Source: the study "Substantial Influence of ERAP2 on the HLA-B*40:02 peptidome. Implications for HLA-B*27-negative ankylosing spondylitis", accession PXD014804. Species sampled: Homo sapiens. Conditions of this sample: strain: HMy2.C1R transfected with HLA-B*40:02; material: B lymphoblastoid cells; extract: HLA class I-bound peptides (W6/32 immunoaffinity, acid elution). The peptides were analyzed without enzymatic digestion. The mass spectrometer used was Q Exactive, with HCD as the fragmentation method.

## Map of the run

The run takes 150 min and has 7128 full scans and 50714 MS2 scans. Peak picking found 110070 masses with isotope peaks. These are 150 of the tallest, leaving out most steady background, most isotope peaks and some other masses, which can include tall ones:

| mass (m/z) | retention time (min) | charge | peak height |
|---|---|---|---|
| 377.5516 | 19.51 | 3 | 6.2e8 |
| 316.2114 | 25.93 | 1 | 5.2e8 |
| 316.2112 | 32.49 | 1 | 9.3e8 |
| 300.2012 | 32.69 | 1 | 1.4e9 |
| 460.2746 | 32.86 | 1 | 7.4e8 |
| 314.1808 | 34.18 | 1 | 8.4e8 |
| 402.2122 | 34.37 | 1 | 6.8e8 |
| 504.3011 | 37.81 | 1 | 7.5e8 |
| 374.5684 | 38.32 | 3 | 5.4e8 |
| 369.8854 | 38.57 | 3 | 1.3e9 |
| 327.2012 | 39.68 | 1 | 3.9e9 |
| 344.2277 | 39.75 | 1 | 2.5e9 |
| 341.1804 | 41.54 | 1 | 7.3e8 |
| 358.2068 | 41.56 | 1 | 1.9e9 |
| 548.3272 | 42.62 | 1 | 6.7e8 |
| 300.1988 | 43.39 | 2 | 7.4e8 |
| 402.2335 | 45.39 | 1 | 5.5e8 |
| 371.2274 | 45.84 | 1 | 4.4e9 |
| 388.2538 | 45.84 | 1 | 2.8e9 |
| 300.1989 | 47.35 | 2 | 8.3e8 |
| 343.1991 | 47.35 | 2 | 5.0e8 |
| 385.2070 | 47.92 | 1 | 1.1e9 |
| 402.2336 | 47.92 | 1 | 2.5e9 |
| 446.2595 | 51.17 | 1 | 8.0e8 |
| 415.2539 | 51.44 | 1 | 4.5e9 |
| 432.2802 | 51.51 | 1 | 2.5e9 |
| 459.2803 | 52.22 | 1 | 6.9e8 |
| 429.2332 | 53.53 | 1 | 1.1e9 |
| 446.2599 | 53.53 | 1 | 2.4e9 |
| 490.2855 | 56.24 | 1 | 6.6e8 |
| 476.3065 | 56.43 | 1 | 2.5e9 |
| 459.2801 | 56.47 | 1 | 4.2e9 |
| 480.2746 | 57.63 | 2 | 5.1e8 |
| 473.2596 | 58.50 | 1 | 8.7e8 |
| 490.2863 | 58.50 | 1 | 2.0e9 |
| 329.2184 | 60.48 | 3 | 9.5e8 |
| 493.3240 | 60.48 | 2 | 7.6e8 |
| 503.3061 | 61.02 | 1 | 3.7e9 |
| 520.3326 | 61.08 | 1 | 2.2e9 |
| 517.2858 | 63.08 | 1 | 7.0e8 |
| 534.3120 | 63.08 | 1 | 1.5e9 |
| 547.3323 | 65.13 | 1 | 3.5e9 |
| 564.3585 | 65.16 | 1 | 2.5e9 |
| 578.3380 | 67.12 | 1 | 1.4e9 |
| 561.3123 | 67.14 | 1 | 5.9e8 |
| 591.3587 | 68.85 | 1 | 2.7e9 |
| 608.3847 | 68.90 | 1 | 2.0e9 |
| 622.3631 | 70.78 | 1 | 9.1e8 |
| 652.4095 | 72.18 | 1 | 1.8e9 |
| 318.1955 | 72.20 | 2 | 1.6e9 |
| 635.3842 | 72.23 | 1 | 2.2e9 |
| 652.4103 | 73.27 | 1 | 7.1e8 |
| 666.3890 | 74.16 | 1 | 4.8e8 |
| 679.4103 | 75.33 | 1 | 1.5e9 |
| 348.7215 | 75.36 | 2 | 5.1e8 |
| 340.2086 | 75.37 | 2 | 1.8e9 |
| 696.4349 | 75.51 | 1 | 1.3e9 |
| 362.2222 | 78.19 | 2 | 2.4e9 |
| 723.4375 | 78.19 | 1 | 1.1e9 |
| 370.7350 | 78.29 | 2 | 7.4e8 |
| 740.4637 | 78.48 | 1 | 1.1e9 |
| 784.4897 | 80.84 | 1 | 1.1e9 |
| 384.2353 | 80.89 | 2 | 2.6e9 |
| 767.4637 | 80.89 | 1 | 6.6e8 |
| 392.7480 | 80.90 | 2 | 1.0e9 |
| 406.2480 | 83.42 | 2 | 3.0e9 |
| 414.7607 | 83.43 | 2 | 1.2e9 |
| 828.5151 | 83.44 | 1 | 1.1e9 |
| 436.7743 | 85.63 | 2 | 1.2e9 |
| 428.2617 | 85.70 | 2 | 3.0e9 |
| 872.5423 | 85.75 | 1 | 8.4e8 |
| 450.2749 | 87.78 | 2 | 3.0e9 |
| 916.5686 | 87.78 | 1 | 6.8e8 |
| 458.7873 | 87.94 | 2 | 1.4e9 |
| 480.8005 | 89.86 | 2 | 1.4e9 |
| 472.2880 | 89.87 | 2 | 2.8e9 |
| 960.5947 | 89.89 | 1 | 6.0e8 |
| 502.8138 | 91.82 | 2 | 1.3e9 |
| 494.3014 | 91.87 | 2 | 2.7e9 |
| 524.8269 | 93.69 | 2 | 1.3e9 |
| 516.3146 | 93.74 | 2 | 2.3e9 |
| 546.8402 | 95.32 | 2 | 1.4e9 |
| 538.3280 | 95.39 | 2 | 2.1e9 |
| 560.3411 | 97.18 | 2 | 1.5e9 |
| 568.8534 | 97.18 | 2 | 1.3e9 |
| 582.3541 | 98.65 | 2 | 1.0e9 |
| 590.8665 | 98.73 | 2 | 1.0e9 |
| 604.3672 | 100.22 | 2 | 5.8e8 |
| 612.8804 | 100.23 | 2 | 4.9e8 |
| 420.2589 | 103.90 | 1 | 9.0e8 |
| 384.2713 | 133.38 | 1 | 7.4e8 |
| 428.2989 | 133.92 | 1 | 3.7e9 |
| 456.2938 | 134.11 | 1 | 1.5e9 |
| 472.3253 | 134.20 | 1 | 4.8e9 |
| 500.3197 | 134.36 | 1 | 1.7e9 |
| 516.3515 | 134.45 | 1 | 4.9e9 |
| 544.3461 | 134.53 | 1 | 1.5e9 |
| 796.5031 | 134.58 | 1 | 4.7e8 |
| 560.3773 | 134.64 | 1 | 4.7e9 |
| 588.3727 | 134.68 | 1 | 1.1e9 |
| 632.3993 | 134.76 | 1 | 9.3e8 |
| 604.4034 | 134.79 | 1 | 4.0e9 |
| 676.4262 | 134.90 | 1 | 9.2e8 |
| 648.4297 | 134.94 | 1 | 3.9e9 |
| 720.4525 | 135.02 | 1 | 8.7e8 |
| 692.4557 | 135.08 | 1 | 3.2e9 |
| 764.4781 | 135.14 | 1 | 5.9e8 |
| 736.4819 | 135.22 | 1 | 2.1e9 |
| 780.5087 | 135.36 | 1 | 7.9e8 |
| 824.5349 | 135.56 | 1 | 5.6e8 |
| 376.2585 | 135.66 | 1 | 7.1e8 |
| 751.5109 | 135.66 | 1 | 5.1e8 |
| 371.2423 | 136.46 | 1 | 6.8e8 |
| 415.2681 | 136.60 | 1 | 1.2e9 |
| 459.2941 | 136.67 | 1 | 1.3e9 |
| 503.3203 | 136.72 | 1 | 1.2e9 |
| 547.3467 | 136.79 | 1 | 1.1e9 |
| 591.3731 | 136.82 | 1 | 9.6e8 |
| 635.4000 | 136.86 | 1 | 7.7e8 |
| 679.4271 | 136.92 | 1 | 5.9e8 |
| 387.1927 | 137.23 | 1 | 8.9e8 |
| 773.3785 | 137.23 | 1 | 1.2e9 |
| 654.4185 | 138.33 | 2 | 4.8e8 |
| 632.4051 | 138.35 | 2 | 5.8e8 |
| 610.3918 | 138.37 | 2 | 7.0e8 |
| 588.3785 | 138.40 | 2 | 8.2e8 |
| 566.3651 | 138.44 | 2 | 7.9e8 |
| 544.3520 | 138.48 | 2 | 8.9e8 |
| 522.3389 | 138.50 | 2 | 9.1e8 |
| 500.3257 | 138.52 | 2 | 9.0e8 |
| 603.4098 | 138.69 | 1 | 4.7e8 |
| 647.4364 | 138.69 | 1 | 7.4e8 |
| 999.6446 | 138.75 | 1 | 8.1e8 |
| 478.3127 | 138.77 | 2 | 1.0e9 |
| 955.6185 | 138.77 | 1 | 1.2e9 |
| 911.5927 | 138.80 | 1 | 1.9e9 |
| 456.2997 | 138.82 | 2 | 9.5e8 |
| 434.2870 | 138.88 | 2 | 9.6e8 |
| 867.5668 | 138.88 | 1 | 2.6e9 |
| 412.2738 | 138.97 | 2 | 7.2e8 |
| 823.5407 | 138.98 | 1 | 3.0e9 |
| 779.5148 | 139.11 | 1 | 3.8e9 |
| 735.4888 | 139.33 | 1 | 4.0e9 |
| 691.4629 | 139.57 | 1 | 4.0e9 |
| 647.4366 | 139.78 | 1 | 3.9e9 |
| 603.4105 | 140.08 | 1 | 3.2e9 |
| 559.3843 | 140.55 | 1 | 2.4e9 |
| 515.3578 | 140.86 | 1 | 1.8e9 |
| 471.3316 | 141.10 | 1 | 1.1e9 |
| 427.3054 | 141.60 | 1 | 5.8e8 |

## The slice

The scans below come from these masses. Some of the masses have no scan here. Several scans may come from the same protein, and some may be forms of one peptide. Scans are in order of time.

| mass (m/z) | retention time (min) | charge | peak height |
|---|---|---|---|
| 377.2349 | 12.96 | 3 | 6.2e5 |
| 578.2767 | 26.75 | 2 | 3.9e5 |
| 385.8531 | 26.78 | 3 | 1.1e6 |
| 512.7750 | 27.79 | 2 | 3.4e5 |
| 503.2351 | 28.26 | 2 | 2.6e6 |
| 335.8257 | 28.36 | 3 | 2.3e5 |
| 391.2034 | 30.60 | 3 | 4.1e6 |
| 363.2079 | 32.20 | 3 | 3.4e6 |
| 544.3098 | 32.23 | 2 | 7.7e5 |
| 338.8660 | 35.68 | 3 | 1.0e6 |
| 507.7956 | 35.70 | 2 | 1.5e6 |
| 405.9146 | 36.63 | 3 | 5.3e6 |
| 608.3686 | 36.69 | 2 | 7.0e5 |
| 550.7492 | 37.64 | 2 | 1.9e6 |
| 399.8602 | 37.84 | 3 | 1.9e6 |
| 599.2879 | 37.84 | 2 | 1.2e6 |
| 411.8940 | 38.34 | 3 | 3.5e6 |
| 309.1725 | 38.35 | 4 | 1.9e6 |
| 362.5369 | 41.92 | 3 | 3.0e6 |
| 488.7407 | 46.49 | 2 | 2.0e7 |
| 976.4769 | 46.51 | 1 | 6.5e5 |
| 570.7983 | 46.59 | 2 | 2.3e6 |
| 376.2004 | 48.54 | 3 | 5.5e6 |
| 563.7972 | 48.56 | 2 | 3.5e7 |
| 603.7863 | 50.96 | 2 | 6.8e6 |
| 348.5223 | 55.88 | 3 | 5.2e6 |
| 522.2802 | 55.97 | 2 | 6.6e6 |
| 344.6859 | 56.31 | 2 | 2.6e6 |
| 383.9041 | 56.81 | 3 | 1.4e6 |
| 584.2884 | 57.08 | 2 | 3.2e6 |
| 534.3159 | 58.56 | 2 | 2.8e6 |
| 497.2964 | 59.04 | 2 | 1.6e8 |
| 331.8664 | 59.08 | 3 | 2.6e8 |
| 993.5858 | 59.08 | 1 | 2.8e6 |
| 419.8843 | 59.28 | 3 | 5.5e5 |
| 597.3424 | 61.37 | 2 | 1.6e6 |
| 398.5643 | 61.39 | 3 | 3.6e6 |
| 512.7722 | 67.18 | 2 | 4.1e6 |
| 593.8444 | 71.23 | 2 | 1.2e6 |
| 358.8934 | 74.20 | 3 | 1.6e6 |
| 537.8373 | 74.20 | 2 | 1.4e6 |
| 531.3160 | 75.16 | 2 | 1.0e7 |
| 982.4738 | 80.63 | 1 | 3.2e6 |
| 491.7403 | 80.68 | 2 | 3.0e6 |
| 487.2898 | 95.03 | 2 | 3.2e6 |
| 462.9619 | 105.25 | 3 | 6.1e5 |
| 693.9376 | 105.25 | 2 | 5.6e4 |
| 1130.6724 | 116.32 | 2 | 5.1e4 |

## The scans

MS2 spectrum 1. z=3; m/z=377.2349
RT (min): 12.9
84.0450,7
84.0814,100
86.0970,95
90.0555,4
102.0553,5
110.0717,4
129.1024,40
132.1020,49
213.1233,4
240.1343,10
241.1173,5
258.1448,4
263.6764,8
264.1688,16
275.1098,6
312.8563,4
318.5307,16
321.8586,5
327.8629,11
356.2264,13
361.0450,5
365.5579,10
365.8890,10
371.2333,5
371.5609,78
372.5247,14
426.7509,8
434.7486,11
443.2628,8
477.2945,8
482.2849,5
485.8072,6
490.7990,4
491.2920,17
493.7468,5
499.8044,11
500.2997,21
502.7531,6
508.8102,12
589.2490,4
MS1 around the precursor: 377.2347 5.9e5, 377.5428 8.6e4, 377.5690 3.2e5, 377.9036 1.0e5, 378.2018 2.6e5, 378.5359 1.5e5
Annotation: 132.1020: y1 +L, 258.1448: b2 +KE, 443.2628: b7++, 499.8044: b8++ +I, 240.1343: b2-H2O, 241.1173: b2-NH3, 434.7486: b7-NH3++, 490.7990: b8-H2O++, 491.2920: b8-NH3++, 371.2333: precursor-H2O+++, 371.5609: precursor-NH3+++, 356.2264: int NKI, 84.0450: Imm-E-H2O, 84.0814: Imm-K-NH3, 86.0970: Imm-L/I, 102.0553: Imm-E
Peptide: KEKEKNKIL
Estimated probability: 0.90
Not ruled out: none found
Protein: Kinesin-1 heavy chain (KIF5B, P33176)

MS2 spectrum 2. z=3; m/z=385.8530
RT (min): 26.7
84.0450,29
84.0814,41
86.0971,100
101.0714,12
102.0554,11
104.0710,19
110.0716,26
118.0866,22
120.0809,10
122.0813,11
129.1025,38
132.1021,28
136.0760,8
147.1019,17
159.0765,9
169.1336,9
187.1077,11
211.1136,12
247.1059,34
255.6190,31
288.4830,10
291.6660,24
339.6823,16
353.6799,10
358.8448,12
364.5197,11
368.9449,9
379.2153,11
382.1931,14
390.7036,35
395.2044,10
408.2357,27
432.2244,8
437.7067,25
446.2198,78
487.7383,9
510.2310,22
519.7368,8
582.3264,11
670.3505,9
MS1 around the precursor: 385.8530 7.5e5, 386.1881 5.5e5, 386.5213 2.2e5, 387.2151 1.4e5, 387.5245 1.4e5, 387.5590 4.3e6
Annotation: 118.0866: y1 +V, 395.2044: b3 +KEH, 510.2310: b4 +D, 255.6190: b4++, 353.6799: b6++ +PV, 382.1931: b7++ +G, 446.2198: b8++ +Q, 519.7368: b9++ +M(ox), 582.3264: y6-CH4SO, 247.1059: b4-NH3++, 437.7067: b8-NH3++, 364.5197: precursor-CH4SO+++, 84.0450: Imm-E-H2O, 84.0814: Imm-K-NH3, 101.0714: Imm-Q, 102.0554: Imm-E, 110.0716: Imm-H
Peptide: KEHDPVGQM(ox)V
Estimated probability: 0.99
Not ruled out: none found
Protein: Exportin-2 (CSE1L, P55060)

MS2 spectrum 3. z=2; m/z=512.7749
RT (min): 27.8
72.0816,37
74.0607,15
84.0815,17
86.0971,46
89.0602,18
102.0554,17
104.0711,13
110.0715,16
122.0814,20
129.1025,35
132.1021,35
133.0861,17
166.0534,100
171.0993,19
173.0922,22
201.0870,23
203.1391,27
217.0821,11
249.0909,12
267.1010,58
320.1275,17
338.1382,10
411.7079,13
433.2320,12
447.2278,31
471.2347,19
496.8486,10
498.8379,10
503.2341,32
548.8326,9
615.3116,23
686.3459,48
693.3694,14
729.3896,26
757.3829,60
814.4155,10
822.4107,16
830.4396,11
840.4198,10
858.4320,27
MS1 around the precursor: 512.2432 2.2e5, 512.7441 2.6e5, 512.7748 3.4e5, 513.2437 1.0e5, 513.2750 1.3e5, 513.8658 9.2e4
Annotation: 132.1021: y1 +L, 203.1391: y2 +A, 201.0870: b2 +AE, 693.3694: b6, 822.4107: b7 +E, 411.7079: b7++, 447.2278: b8++ +A, 173.0922: a2, 72.0816: Imm-V, 84.0815: Imm-K-NH3, 86.0971: Imm-L/I, 102.0554: Imm-E, 110.0715: Imm-H
Peptide: AEKHQVEAL
Estimated probability: 0.80
Not ruled out: QHKAEVEAI, 0.15
The evidence is split between these peptides.
Protein: Transmembrane and coiled-coil domain-containing protein 3 (TMCO3, Q6UWJ1), if the peptide is right

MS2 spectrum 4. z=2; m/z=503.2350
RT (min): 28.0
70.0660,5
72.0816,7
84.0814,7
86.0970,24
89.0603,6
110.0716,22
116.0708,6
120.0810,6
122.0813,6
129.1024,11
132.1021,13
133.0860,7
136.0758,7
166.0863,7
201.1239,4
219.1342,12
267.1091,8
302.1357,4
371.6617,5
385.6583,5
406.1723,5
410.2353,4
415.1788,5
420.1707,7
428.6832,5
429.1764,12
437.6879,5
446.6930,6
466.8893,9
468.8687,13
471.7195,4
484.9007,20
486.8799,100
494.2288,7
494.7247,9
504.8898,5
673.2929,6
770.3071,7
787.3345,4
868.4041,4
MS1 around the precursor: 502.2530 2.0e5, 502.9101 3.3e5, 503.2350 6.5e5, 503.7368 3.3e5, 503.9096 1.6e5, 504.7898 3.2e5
Annotation: 132.1021: y1 +L, 219.1342: y2 +S, 868.4041: y7, 267.1091: b2 +HE, 673.2929: b5 +KYD, 787.3345: b6 +N, 437.6879: b7++ +S, 201.1239: y2-H2O, 770.3071: b6-NH3, 385.6583: b6-NH3++, 428.6832: b7-H2O++, 429.1764: b7-NH3++, 494.2288: precursor-H2O++, 494.7247: precursor-NH3++, 84.0814: Imm-K-NH3, 86.0970: Imm-L/I, 110.0716: Imm-H, 136.0758: Imm-Y
Peptide: HEKYDNSL
Estimated probability: 0.99
Not ruled out: none found
Protein: Glyceraldehyde-3-phosphate dehydrogenase (GAPDH, P04406)

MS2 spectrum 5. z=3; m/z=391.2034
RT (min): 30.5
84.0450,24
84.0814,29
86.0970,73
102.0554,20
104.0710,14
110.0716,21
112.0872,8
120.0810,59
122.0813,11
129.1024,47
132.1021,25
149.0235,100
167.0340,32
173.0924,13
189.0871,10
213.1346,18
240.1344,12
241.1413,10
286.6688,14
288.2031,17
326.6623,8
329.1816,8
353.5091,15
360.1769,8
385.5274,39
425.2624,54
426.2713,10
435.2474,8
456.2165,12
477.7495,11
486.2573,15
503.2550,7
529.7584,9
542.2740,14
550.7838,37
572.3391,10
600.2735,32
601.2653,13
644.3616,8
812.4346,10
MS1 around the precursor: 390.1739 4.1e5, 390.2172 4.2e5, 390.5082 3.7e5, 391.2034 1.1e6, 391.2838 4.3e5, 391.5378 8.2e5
Annotation: 132.1021: y1 +L, 288.2031: y2 +R, 425.2624: y3 +H, 213.1346: y3++, 286.6688: y4++ +F, 486.2573: y7++ +REN, 550.7838: y8++ +E, 600.2735: b5, 477.7495: y7-NH3++, 542.2740: y8-NH3++, 173.0924: a2, 385.5274: precursor-NH3+++, 84.0450: Imm-E-H2O, 86.0970: Imm-L/I, 102.0554: Imm-E, 110.0716: Imm-H, 112.0872: Imm-R-NH3, 120.0810: Imm-F
Peptide: AERENFHRL
Estimated probability: 0.99
Not ruled out: none found
Protein: Protein unc-45 homolog A (UNC45A, Q9H3U1)

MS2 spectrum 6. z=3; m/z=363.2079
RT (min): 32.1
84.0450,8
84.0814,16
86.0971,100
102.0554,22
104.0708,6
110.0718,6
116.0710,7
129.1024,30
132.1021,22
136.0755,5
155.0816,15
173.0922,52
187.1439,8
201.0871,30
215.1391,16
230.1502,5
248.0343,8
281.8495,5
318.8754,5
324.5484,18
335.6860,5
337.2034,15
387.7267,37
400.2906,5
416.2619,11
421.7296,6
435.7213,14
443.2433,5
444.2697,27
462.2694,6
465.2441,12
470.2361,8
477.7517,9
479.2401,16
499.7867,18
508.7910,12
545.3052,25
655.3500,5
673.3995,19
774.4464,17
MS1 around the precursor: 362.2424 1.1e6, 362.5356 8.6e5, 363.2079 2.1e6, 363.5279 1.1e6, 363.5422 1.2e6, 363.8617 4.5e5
Annotation: 132.1021: y1 +L, 416.2619: y3 +QR, 545.3052: y4 +E, 673.3995: y5 +K, 337.2034: y5++, 774.4464: y6 +T, 387.7267: y6++, 444.2697: y7++ +I, 508.7910: y8++ +E, 201.0871: b2 +AE, 499.7867: y8-H2O++, 173.0922: a2, 187.1439: int IT-CO, 215.1391: int IT, 230.1502: int TK, 84.0450: Imm-E-H2O, 84.0814: Imm-K-NH3, 86.0971: Imm-L/I, 102.0554: Imm-E
Peptide: AEITKEQRL
Estimated probability: 0.99
Not ruled out: none found
Protein: DISP complex protein LRCH3 (LRCH3, Q96II8)

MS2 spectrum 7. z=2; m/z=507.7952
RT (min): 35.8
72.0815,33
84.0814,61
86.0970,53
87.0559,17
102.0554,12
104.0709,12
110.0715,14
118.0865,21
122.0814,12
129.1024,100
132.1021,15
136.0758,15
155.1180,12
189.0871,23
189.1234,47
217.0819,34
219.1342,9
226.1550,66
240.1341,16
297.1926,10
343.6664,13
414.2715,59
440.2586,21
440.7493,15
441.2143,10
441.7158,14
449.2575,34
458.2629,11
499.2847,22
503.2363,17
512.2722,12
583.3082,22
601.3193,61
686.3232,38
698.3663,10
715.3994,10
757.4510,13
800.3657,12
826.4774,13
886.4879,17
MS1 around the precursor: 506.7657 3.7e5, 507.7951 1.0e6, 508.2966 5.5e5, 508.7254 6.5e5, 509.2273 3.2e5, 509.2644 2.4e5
Annotation: 118.0865: y1 +V, 189.1234: y2 +A, 414.2715: y4 +PK, 757.4510: y7 +ETI, 886.4879: y8 +E, 601.3193: b5, 698.3663: b6 +P, 449.2575: b8++ +KA, 240.1341: b2-H2O, 583.3082: b5-H2O, 499.2847: precursor-NH3++, 226.1550: int PK, 297.1926: int PKA, 72.0815: Imm-V, 84.0814: Imm-K-NH3, 86.0970: Imm-L/I, 102.0554: Imm-E
Peptide: KEETIPKAV
Estimated probability: 0.99
Not ruled out: none found
Protein: HEAT repeat-containing protein 1 (HEATR1, Q9H583)

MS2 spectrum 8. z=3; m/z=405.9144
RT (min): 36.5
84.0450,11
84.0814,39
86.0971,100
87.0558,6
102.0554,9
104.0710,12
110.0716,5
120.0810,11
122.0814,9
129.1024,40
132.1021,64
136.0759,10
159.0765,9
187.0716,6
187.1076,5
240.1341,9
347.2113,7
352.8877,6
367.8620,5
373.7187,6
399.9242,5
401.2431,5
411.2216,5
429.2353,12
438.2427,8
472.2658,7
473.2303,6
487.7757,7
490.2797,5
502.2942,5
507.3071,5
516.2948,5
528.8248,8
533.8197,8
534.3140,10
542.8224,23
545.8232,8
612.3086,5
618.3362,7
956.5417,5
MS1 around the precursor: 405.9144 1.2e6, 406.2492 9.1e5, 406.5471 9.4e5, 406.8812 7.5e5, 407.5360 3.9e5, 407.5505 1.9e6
Annotation: 132.1021: y1 +L, 507.3071: b9++, 542.8224: b10++ +A, 240.1341: b2-H2O, 533.8197: b10-H2O++, 534.3140: b10-NH3++, 159.0765: int SA, 187.0716: int GE, 84.0450: Imm-E-H2O, 84.0814: Imm-K-NH3, 86.0971: Imm-L/I, 102.0554: Imm-E
Peptide: KEKLLKGESAL
Estimated probability: 0.60
Not ruled out: none found
Protein: Arf-GAP with coiled-coil, ANK repeat and PH domain-containing protein 2 (ACAP2, Q15057), if the peptide is right

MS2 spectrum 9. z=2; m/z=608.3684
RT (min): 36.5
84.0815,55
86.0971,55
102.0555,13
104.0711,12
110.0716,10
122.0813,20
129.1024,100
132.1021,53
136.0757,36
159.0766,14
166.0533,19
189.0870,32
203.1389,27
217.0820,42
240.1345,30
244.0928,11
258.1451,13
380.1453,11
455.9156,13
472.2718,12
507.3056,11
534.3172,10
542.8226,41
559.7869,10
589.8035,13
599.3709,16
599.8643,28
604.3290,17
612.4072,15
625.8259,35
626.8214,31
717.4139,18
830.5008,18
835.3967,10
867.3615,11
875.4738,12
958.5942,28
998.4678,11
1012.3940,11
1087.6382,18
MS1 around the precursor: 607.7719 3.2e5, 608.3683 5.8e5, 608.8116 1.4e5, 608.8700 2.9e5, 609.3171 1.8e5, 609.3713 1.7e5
Annotation: 132.1021: y1 +L, 203.1389: y2 +A, 604.3290: y6, 717.4139: y7 +L, 830.5008: y8 +L, 958.5942: y9 +K, 1087.6382: y10 +E, 258.1451: b2 +KE, 612.4072: b5 +KLL, 507.3056: b9++, 542.8226: b10++ +A, 240.1345: b2-H2O, 599.3709: precursor-H2O++, 159.0766: int SA, 189.0870: int ES-CO, 217.0820: int ES, 84.0815: Imm-K-NH3, 86.0971: Imm-L/I, 102.0555: Imm-E
Peptide: KEKLLKGESAL
Estimated probability: 0.99
Not ruled out: none found
Protein: Arf-GAP with coiled-coil, ANK repeat and PH domain-containing protein 2 (ACAP2, Q15057)

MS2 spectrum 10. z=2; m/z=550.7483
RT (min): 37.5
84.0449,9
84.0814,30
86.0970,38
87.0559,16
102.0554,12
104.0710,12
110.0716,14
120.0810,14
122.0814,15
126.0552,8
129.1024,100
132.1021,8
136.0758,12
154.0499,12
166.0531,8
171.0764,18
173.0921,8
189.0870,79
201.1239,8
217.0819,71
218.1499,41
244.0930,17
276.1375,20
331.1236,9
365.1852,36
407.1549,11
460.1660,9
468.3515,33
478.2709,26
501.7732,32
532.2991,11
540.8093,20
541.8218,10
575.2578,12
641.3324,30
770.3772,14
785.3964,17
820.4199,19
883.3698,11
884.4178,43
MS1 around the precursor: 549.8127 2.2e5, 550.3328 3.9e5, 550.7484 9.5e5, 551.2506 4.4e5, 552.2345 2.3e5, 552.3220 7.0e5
Annotation: 218.1499: y2 +KA, 365.1852: y3 +M(ox), 478.2709: y4 +I, 641.3324: y5 +Y, 770.3772: y6 +E, 884.4178: y7 +N, 217.0819: b2 +SE, 331.1236: b3 +N, 460.1660: b4 +E, 201.1239: y2-NH3, 820.4199: y7-CH4SO, 189.0870: a2, 244.0930: int EN, 276.1375: int M(ox)K, 407.1549: int NEY, 84.0449: Imm-E-H2O, 84.0814: Imm-K-NH3, 86.0970: Imm-L/I, 87.0559: Imm-N, 102.0554: Imm-E, 136.0758: Imm-Y
Peptide: SENEYIM(ox)KA
Estimated probability: 0.99
Not ruled out: none found
Protein: Exportin-2 (CSE1L, P55060)

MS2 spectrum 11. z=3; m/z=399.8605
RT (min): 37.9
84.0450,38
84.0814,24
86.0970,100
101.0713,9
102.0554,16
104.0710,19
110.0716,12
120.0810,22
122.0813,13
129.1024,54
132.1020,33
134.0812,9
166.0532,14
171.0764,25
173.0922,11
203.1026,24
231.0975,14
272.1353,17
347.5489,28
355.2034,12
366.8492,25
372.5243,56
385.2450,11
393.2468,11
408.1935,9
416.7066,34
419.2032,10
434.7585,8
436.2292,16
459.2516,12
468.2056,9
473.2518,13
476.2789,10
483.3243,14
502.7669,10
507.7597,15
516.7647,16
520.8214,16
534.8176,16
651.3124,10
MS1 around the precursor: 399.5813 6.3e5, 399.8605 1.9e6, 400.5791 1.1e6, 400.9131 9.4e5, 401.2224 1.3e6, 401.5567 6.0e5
Annotation: 166.0532: y1 +M(ox), 651.3124: y5, 272.1353: b2 +RD, 419.2032: b3 +F, 416.7066: b6++ +QER, 473.2518: b7++ +L, 516.7647: b8++ +S, 408.1935: b6-NH3++, 507.7597: b8-H2O++, 84.0450: Imm-E-H2O, 86.0970: Imm-L/I, 101.0713: Imm-Q, 102.0554: Imm-E, 120.0810: Imm-F
Peptide: RDFQERLSM(ox)
Estimated probability: 0.99
Not ruled out: none found
Protein: Rho guanine nucleotide exchange factor 18 (ARHGEF18, Q6ZSZ5)

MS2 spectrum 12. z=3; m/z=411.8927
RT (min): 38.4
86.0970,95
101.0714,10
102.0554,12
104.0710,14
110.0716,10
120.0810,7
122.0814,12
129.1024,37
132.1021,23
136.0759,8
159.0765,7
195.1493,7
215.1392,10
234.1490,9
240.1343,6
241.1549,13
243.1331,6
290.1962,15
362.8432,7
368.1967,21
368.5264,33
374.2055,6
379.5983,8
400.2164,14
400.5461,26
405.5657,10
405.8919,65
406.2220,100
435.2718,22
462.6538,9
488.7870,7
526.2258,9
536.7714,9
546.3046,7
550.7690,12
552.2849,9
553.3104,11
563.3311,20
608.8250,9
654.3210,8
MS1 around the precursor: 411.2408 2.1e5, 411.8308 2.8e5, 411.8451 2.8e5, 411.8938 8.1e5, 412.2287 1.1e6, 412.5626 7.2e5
Annotation: 132.1021: y1 +L, 435.2718: y3 +FR, 563.3311: y4 +Q, 488.7870: y7++ +REK, 553.3104: y8++ +E, 546.3046: y4-NH3, 526.2258: b4-NH3, 654.3210: b5-NH3, 101.0714: a1, 405.8919: precursor-H2O+++, 406.2220: precursor-NH3+++, 86.0970: Imm-L/I, 102.0554: Imm-E, 120.0810: Imm-F
Peptide: QEREKQFRL
Estimated probability: 0.85
Not ruled out: QEERKQIRF, 0.05
The evidence is split between these peptides.
Protein: Rho guanine nucleotide exchange factor 18 (ARHGEF18, Q6ZSZ5)

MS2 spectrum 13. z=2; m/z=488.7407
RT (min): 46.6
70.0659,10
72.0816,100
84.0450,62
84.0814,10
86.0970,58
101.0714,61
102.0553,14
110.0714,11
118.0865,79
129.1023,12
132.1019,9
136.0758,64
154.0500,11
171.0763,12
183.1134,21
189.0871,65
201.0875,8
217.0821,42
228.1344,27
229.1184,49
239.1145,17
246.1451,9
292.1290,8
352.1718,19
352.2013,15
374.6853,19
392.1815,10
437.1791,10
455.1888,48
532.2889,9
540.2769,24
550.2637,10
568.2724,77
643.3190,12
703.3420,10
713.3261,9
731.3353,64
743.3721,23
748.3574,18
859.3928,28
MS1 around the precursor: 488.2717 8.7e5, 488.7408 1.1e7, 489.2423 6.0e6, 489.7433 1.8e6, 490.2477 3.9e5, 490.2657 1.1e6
Annotation: 118.0865: y1 +V, 246.1451: y2 +Q, 217.0821: b2 +SE, 455.1888: b4 +TH, 568.2724: b5 +I, 731.3353: b6 +Y, 859.3928: b7 +Q, 228.1344: y2-H2O, 229.1184: y2-NH3, 392.1815: y3-NH3, 743.3721: y6-NH3, 437.1791: b4-H2O, 550.2637: b5-H2O, 713.3261: b6-H2O, 189.0871: a2, 540.2769: a5, 703.3420: a6, 239.1145: int TH, 292.1290: int YQ, 72.0816: Imm-V, 84.0450: Imm-E-H2O, 86.0970: Imm-L/I, 101.0714: Imm-Q, 102.0553: Imm-E, 110.0714: Imm-H, 136.0758: Imm-Y
Peptide: SETHIYQV
Estimated probability: 0.99
Not ruled out: none found
Protein: Cleavage and polyadenylation specificity factor subunit 2 (CPSF2, Q9P2I0)

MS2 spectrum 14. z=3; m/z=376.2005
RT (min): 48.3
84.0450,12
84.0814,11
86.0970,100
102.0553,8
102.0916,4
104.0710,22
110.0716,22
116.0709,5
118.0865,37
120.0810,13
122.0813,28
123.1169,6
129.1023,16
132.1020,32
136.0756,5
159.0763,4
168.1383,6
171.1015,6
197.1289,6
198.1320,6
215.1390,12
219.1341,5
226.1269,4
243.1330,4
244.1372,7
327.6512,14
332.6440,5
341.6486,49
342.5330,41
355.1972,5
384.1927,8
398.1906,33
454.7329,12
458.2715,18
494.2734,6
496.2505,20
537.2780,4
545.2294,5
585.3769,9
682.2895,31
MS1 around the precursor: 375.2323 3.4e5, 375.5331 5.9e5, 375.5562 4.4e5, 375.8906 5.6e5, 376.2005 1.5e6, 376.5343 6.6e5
Annotation: 118.0865: y1 +V, 219.1341: y2 +T, 545.2294: b5, 682.2895: b6 +H, 341.6486: b6++, 398.1906: b7++ +I, 454.7329: b8++ +L, 332.6440: b6-H2O++, 496.2505: b9-H2O++, 197.1289: int LT-H2O, 215.1390: int LT, 84.0450: Imm-E-H2O, 86.0970: Imm-L/I, 102.0553: Imm-E, 110.0716: Imm-H
Peptide: REDGSHILTV
Estimated probability: 0.99
Not ruled out: none found
Protein: DmX-like protein 1 (DMXL1, Q9Y485)

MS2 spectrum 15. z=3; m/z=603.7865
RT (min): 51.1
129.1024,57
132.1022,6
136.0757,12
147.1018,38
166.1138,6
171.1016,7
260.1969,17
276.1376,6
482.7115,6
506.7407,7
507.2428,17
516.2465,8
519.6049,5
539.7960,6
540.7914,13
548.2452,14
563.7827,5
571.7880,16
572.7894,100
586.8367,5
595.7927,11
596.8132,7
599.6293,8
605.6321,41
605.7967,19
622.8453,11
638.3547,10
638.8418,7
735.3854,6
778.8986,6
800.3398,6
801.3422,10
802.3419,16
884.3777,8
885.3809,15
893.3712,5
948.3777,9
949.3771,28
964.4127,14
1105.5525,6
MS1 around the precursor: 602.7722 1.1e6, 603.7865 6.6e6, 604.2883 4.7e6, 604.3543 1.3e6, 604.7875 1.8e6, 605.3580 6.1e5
Annotation: -
Peptide: unassigned

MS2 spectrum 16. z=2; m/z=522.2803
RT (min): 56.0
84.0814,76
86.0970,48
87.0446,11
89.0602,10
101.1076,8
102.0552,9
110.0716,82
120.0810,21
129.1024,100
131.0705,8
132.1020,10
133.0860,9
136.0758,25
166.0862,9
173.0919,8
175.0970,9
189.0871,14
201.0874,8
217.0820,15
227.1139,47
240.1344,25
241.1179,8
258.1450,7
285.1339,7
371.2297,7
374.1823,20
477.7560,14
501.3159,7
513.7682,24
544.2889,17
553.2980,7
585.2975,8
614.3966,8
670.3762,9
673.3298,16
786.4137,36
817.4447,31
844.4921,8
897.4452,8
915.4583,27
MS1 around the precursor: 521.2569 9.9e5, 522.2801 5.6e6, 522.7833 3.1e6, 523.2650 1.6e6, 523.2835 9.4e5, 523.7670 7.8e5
Annotation: 227.1139: y2 +HA, 374.1823: y3 +F, 544.2889: y5 +GI, 673.3298: y6 +E, 786.4137: y7 +I, 915.4583: y8 +E, 258.1450: b2 +KE, 371.2297: b3 +I, 670.3762: b6 +EGI, 817.4447: b7 +F, 477.7560: b8++ +H, 897.4452: y8-H2O, 240.1344: b2-H2O, 241.1179: b2-NH3, 101.1076: a1, 513.7682: precursor-NH3++, 285.1339: int FH, 84.0814: Imm-K-NH3, 86.0970: Imm-L/I, 102.0552: Imm-E, 110.0716: Imm-H, 120.0810: Imm-F
Peptide: KEIEGIFHA
Estimated probability: 0.99
Not ruled out: none found
Protein: Monocarboxylate transporter 1 (SLC16A1, P53985)

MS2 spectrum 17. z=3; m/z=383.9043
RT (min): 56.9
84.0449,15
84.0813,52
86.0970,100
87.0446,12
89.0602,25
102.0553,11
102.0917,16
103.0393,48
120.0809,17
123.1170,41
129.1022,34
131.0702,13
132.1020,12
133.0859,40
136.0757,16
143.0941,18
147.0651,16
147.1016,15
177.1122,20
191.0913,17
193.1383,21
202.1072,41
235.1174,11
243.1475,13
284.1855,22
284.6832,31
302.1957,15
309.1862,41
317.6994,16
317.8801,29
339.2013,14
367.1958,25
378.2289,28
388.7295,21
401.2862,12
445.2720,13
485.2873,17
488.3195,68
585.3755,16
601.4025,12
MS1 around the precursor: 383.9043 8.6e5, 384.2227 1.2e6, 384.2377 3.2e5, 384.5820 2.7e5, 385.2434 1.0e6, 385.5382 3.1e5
Annotation: 132.1020: y1 +L, 401.2862: y3 +LR, 488.3195: y4 +S, 601.4025: y5 +I, 378.2289: precursor-NH3+++, 84.0449: Imm-E-H2O, 84.0813: Imm-K-NH3, 86.0970: Imm-L/I, 102.0553: Imm-E, 136.0757: Imm-Y
Peptide: KEKYISLRL
Estimated probability: 0.99
Not ruled out: none found
Protein: GRIP and coiled-coil domain-containing protein 1 (GCC1, Q96CN9)

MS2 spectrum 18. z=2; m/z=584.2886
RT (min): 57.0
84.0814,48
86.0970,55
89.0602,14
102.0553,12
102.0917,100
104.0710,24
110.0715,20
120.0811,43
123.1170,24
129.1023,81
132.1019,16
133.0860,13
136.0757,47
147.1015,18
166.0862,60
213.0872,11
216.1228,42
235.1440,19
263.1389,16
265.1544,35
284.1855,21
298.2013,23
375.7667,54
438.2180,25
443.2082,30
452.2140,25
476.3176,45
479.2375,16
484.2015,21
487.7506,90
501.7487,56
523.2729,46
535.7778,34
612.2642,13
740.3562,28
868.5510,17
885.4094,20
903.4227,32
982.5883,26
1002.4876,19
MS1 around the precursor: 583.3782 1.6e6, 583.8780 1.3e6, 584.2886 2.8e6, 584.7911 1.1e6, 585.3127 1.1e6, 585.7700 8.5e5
Annotation: 166.0862: y1 +F, 265.1544: y2 +V, 484.2015: b4, 612.2642: b5 +Q, 740.3562: b6 +K, 903.4227: b7 +Y, 452.2140: b7++, 1002.4876: b8 +V, 501.7487: b8++, 885.4094: b7-H2O, 443.2082: b7-H2O++, 213.0872: a2, 84.0814: Imm-K-NH3, 102.0553: Imm-E, 120.0811: Imm-F, 136.0757: Imm-Y
Peptide: (pyro)-QEKDQKYVF
Estimated probability: 0.99
Not ruled out: none found
Protein: Rho guanine nucleotide exchange factor 18 (ARHGEF18, Q6ZSZ5)

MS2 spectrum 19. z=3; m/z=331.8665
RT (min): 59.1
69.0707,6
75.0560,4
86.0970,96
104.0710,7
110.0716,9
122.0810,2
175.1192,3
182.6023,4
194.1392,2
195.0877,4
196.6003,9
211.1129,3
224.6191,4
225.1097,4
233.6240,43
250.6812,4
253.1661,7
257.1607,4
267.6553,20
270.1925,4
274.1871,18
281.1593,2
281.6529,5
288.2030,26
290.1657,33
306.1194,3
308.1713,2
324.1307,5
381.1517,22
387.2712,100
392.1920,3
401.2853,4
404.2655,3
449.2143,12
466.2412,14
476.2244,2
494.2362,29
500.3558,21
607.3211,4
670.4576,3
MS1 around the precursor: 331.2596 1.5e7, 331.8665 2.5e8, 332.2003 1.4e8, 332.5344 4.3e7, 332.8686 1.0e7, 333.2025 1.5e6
Annotation: 274.1871: y2 +RV, 387.2712: y3 +I, 194.1392: y3++, 500.3558: y4 +I, 250.6812: y4++, 670.4576: y6 +GL, 404.2655: y7++ +H, 324.1307: b3 +GEH, 381.1517: b4 +G, 494.2362: b5 +L, 607.3211: b6 +I, 257.1607: y2-NH3, 306.1194: b3-H2O, 476.2244: b5-H2O, 466.2412: a5, 195.0877: int HG, 270.1925: int IR, 308.1713: int HGL, 86.0970: Imm-L/I, 110.0716: Imm-H
Peptide: GEHGLIIRV
Estimated probability: 0.99
Not ruled out: none found
Protein: Nardilysin (NRDC, O43847)

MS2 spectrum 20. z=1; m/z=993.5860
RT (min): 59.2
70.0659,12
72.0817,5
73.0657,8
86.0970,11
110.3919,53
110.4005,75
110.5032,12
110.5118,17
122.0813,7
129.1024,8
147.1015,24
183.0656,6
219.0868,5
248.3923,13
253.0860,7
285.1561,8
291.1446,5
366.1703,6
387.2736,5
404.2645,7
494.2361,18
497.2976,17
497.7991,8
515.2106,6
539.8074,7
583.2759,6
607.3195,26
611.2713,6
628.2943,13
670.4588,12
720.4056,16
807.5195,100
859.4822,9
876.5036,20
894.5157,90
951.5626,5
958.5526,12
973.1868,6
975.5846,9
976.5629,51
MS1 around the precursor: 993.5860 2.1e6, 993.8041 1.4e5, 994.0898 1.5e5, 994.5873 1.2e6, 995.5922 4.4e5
The same neutral mass as scan 19, in a different charge state and at about the same time. Recurring here: that scan's b5, b6, y3 and y6.
Annotation: 387.2736: y3 +IRV, 670.4588: y6 +GLI, 807.5195: y7 +H, 494.2361: b5, 607.3195: b6 +I, 720.4056: b7 +I, 876.5036: b8 +R, 859.4822: b8-NH3, 976.5629: precursor-NH3, 72.0817: Imm-V, 86.0970: Imm-L/I
Peptide: GEHGLIIRV
Estimated probability: 0.99
Not ruled out: none found
Protein: Nardilysin (NRDC, O43847)

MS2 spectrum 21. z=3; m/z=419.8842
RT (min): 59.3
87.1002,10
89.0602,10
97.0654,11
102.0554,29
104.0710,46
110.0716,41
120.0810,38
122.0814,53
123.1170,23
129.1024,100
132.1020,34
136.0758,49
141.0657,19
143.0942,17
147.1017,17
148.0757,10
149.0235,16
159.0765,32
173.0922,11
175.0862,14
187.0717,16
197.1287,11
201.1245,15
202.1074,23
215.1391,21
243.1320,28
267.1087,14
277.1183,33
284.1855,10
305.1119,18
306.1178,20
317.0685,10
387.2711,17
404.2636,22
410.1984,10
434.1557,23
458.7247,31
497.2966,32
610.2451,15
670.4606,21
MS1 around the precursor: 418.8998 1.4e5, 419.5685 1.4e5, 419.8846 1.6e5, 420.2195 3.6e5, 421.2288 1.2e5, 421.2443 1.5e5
Annotation: 132.1020: y1 +L, 410.1984: y6++, 458.7247: y7++ +P, 243.1320: b2 +LE, 215.1391: a2, 102.0554: Imm-E, 110.0716: Imm-H, 120.0810: Imm-F
Peptide: LEVPHFHHEL
Estimated probability: 0.90
Not ruled out: none found
Protein: Programmed cell death protein 4 (PDCD4, Q53EL6)

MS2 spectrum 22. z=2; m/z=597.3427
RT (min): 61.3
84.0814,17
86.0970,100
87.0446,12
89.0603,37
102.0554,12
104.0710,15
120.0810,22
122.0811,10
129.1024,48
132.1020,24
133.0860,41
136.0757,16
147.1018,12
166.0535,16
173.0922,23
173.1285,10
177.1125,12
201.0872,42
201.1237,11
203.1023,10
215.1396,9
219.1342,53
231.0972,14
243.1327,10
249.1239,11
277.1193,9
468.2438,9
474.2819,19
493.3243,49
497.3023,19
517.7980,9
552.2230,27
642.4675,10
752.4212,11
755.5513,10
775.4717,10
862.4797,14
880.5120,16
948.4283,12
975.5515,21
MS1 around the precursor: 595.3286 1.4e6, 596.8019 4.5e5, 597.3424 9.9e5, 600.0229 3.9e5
Annotation: 132.1020: y1 +L, 219.1342: y2 +S, 752.4212: y6, 880.5120: y7 +K, 497.3023: y8++ +L, 201.0872: b2 +AE, 975.5515: b8, 201.1237: y2-H2O, 173.0922: a2, 215.1396: int EL-CO, 243.1327: int EL, 84.0814: Imm-K-NH3, 86.0970: Imm-L/I, 102.0554: Imm-E, 136.0757: Imm-Y
Peptide: AELKEKYISL
Estimated probability: 0.99
Not ruled out: none found
Protein: GRIP and coiled-coil domain-containing protein 1 (GCC1, Q96CN9)

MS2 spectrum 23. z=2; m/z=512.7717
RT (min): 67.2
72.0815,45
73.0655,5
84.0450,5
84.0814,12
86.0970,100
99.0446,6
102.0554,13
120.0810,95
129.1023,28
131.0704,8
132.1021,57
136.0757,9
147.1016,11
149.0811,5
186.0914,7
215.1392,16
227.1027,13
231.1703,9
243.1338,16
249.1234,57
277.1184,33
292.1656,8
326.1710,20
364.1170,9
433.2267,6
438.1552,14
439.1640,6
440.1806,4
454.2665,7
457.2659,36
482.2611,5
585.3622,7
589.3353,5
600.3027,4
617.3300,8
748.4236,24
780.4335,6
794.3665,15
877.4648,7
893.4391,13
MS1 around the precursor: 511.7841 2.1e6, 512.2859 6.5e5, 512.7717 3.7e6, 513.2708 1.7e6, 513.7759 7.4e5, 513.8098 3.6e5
Annotation: 132.1021: y1 +I, 231.1703: y2 +V, 457.2659: y4 +PE, 585.3622: y5 +K, 748.4236: y6 +Y, 877.4648: y7 +E, 277.1184: b2 +FE, 440.1806: b3 +Y, 794.3665: b6 +KPE, 893.4391: b7 +V, 249.1234: a2, 227.1027: int PE, 292.1656: int YK, 326.1710: int PEV, 454.2665: int KPEV, 72.0815: Imm-V, 84.0450: Imm-E-H2O, 84.0814: Imm-K-NH3, 86.0970: Imm-L/I, 102.0554: Imm-E, 120.0810: Imm-F, 136.0757: Imm-Y
Peptide: FEYKPEVI
Estimated probability: 0.99
Not ruled out: none found
Protein: Nardilysin (NRDC, O43847)

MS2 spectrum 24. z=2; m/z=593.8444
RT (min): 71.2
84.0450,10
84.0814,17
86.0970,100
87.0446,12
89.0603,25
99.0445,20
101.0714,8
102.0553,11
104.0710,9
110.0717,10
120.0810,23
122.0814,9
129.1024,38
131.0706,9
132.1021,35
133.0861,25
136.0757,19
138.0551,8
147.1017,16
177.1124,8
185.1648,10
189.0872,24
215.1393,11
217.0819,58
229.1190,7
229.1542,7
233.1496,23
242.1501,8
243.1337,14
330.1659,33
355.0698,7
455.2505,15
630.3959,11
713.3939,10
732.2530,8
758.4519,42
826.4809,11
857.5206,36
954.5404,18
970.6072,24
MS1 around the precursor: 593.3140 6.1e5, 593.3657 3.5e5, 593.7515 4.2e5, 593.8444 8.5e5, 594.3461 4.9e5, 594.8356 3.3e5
Annotation: 132.1021: y1 +L, 233.1496: y2 +T, 630.3959: y5 +RIQ, 758.4519: y6 +Q, 857.5206: y7 +V, 970.6072: y8 +L, 217.0819: b2 +SE, 330.1659: b3 +L, 713.3939: b6 +VQR, 826.4809: b7 +I, 954.5404: b8 +Q, 215.1393: y2-H2O, 189.0872: a2, 242.1501: int IQ, 243.1337: int EL, 84.0450: Imm-E-H2O, 86.0970: Imm-L/I, 101.0714: Imm-Q, 102.0553: Imm-E
Peptide: SELVQRIQTL
Estimated probability: 0.99
Not ruled out: none found
Protein: Rho guanine nucleotide exchange factor 18 (ARHGEF18, Q6ZSZ5)

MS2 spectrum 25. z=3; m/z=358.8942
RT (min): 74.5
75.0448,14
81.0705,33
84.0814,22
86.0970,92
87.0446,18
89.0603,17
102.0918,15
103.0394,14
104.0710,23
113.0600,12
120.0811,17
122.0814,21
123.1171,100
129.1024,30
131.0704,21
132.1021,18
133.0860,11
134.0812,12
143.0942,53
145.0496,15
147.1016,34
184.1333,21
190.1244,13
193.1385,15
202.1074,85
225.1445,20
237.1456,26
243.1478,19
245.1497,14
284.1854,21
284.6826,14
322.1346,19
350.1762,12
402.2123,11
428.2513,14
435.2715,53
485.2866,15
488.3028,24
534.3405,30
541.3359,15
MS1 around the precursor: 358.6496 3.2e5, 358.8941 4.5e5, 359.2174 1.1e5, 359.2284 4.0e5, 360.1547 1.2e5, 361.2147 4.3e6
Annotation: 132.1021: y1 +L, 435.2715: y3 +RF, 534.3405: y4 +V, 428.2513: b4, 541.3359: b5 +L, 84.0814: Imm-K-NH3, 86.0970: Imm-L/I, 120.0811: Imm-F
Peptide: KVAELVRFL
Estimated probability: 0.85
Not ruled out: none found

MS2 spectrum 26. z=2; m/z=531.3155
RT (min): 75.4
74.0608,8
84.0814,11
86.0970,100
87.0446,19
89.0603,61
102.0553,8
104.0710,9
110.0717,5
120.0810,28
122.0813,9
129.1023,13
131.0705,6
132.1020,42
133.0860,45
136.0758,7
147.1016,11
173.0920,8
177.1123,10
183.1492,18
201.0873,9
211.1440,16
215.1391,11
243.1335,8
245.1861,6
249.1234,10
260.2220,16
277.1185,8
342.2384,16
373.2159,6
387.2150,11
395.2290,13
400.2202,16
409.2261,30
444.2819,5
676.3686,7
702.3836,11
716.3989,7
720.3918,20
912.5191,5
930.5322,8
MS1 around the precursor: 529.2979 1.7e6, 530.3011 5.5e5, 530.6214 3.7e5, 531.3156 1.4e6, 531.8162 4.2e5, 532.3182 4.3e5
Annotation: 132.1020: y1 +I, 245.1861: y2 +I, 342.2384: y3 +P, 277.1185: b2 +FE, 720.3918: b6, 409.2261: b7++ +P, 930.5322: b8 +I, 702.3836: b6-H2O, 400.2202: b7-H2O++, 912.5191: b8-H2O, 249.1234: a2, 183.1492: int PI-CO, 211.1440: int PI, 215.1391: int TL, 444.2819: int KTLT, 74.0608: Imm-T, 84.0814: Imm-K-NH3, 86.0970: Imm-L/I, 102.0553: Imm-E, 120.0810: Imm-F
Peptide: FEKTLTPII
Estimated probability: 0.99
Not ruled out: none found
Protein: Programmed cell death protein 4 (PDCD4, Q53EL6)

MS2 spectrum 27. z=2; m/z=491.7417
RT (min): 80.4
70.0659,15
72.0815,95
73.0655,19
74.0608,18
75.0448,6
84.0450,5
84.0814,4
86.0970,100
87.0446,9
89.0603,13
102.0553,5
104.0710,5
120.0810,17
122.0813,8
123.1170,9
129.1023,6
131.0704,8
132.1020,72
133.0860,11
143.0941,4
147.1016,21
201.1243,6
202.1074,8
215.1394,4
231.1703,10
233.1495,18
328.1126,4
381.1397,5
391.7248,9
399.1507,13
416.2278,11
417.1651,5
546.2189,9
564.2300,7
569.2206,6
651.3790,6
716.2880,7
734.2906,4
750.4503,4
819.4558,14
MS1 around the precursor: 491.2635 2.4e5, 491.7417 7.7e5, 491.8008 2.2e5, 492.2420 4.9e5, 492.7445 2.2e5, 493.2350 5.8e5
Annotation: 132.1020: y1 +L, 231.1703: y2 +V, 417.1651: b4, 564.2300: b5 +F, 328.1126: b3-H2O, 399.1507: b4-H2O, 546.2189: b5-H2O, 734.2906: b7-H2O, 102.0553: a1, 201.1243: int TV, 72.0815: Imm-V, 74.0608: Imm-T, 84.0450: Imm-E-H2O, 86.0970: Imm-L/I, 120.0810: Imm-F
Peptide: EESAFSTVL
Estimated probability: 0.98
Not ruled out: none found
Protein: DmX-like protein 1 (DMXL1, Q9Y485)

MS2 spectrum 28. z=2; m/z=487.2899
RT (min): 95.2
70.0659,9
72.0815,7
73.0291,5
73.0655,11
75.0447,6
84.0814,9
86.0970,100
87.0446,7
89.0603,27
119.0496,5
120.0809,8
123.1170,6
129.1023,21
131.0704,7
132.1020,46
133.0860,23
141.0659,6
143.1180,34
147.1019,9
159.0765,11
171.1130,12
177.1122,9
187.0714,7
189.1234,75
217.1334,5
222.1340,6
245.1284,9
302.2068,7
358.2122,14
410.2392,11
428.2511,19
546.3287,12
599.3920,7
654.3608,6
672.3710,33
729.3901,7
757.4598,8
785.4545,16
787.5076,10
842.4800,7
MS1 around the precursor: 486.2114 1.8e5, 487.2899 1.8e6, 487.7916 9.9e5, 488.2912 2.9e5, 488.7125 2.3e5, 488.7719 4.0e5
Annotation: 132.1020: y1 +L, 189.1234: y2 +G, 302.2068: y3 +L, 546.3287: y5 +PF, 787.5076: y7 +KL, 187.0714: b2 +GE, 428.2511: b4 +KL, 672.3710: b6 +PF, 785.4545: b7 +L, 842.4800: b8 +G, 171.1130: y2-H2O, 410.2392: b4-H2O, 654.3608: b6-H2O, 159.0765: a2, 757.4598: a7, 217.1334: int PF-CO, 245.1284: int PF, 358.2122: int LPF, 70.0659: Imm-P, 84.0814: Imm-K-NH3, 86.0970: Imm-L/I, 120.0809: Imm-F
Peptide: GEKLPFLGL
Estimated probability: 0.99
Not ruled out: none found
Protein: General transcription and DNA repair factor IIH helicase subunit XPD (ERCC2, P18074)

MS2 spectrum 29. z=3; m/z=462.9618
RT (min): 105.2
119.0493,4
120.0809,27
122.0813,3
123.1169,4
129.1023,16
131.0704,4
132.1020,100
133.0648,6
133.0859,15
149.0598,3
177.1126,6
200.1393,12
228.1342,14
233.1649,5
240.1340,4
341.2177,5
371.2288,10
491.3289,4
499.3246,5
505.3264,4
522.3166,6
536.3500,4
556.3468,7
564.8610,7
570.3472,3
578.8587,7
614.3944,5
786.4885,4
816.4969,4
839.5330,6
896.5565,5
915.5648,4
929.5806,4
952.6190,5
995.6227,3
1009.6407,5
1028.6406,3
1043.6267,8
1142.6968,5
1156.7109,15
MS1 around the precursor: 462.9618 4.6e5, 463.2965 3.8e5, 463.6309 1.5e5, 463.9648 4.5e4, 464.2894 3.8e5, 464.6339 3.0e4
Annotation: 132.1020: y1 +I, 371.2288: b3 +KEI, 499.3246: b4 +K, 839.5330: b7 +ILN, 952.6190: b8 +I, 1156.7109: b10 +FG, 578.8587: b10++, 240.1340: b2-H2O, 177.1126: b3-H2O++, 570.3472: b10-NH3++, 200.1393: int LN-CO, 228.1342: int LN, 341.2177: int ILN, 120.0809: Imm-F
Peptide: KEIKILNIFGVI
Estimated probability: 0.95
Not ruled out: none found
Protein: Transferrin receptor protein 1 (TFRC, P02786)

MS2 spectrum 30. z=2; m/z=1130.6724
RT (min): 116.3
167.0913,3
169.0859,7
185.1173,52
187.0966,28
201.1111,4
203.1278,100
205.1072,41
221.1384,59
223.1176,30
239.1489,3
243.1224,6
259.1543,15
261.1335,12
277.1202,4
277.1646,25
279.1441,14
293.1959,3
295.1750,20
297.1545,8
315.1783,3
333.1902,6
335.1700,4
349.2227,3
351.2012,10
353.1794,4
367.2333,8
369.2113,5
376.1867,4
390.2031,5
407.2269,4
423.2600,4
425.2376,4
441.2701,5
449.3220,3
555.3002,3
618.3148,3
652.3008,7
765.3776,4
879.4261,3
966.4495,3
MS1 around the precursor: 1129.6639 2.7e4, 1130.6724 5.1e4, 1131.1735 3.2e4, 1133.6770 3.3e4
Annotation: -
Peptide: unassigned

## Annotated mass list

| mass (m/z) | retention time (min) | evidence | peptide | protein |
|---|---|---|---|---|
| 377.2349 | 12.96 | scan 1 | KEKEKNKIL | KIF5B |
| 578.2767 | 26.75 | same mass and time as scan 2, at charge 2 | KEHDPVGQM(ox)V | CSE1L |
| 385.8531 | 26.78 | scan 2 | KEHDPVGQM(ox)V | CSE1L |
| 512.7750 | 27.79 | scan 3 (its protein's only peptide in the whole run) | AEKHQVEAL (uncertain) | TMCO3, if the peptide is right (rests on one peptide) |
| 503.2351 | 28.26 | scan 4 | HEKYDNSL | GAPDH |
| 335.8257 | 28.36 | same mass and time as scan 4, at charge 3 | HEKYDNSL | GAPDH |
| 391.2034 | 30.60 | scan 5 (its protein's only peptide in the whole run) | AERENFHRL | UNC45A (rests on one peptide) |
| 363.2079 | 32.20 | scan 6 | AEITKEQRL | LRCH3 |
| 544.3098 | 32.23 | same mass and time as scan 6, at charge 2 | AEITKEQRL | LRCH3 |
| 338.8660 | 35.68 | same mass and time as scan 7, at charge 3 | KEETIPKAV | HEATR1 |
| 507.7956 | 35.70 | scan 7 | KEETIPKAV | HEATR1 |
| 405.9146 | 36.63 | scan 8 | KEKLLKGESAL (uncertain) | ACAP2, if the peptide is right |
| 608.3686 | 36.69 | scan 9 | KEKLLKGESAL | ACAP2 |
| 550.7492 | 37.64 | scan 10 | SENEYIM(ox)KA | CSE1L |
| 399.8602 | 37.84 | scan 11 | RDFQERLSM(ox) | ARHGEF18 |
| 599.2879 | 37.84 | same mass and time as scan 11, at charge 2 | RDFQERLSM(ox) | ARHGEF18 |
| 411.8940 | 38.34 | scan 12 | QEREKQFRL | ARHGEF18 |
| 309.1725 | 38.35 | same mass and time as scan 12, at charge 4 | QEREKQFRL | ARHGEF18 |
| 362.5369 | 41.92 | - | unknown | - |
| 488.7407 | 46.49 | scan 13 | SETHIYQV | CPSF2 |
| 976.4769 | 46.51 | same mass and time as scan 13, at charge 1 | SETHIYQV | CPSF2 |
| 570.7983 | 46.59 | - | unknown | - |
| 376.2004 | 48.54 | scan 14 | REDGSHILTV | DMXL1 |
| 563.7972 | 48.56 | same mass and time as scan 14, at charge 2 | REDGSHILTV | DMXL1 |
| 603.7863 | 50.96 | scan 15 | unknown | - |
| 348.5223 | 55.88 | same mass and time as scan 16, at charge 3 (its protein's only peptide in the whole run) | KEIEGIFHA | SLC16A1 (rests on one peptide) |
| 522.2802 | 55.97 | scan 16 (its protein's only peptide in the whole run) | KEIEGIFHA | SLC16A1 (rests on one peptide) |
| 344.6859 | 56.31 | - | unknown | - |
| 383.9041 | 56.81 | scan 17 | KEKYISLRL | GCC1 |
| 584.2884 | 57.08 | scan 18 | (pyro)-QEKDQKYVF | ARHGEF18 |
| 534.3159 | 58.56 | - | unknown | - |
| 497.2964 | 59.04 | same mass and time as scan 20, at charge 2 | GEHGLIIRV | NRDC |
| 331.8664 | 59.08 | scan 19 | GEHGLIIRV | NRDC |
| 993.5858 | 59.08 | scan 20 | GEHGLIIRV | NRDC |
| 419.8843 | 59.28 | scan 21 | LEVPHFHHEL | PDCD4 |
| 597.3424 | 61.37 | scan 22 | AELKEKYISL | GCC1 |
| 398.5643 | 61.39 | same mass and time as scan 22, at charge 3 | AELKEKYISL | GCC1 |
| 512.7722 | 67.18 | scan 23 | FEYKPEVI | NRDC |
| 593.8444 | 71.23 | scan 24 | SELVQRIQTL | ARHGEF18 |
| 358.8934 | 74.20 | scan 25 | KVAELVRFL | - |
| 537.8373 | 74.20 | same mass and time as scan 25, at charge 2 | KVAELVRFL | - |
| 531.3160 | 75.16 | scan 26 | FEKTLTPII | PDCD4 |
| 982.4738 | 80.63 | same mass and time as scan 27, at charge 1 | EESAFSTVL | DMXL1 |
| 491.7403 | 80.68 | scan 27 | EESAFSTVL | DMXL1 |
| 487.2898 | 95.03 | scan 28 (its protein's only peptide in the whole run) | GEKLPFLGL | ERCC2 (rests on one peptide) |
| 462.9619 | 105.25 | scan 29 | KEIKILNIFGVI | TFRC |
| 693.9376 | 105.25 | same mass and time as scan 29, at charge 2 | KEIKILNIFGVI | TFRC |
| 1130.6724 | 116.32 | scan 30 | unknown | - |

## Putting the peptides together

- Scans 2 and 10: 2 peptides of Exportin-2 (CSE1L, P55060). These scans cover residues 567-575 and 912-921 of its 971 residues.
- Scans 11, 12, 18 and 24: 4 peptides of Rho guanine nucleotide exchange factor 18 (ARHGEF18, Q6ZSZ5). These scans cover residues 716-724, 814-822, 986-995 and 1021-1029 of its 1361 residues.
- Scans 14 and 27: 2 peptides of DmX-like protein 1 (DMXL1, Q9Y485). These scans cover residues 617-625 and 1147-1156 of its 3027 residues.
- Scans 17 and 22: 2 peptides of GRIP and coiled-coil domain-containing protein 1 (GCC1, Q96CN9). These scans cover residues 525-536 of its 775 residues.
- Scans 19, 20 and 23: 2 peptides of Nardilysin (NRDC, O43847). These scans cover residues 588-595 and 755-763 of its 1151 residues.
- Scans 21 and 26: 2 peptides of Programmed cell death protein 4 (PDCD4, Q53EL6). These scans cover residues 164-172 and 354-363 of its 469 residues.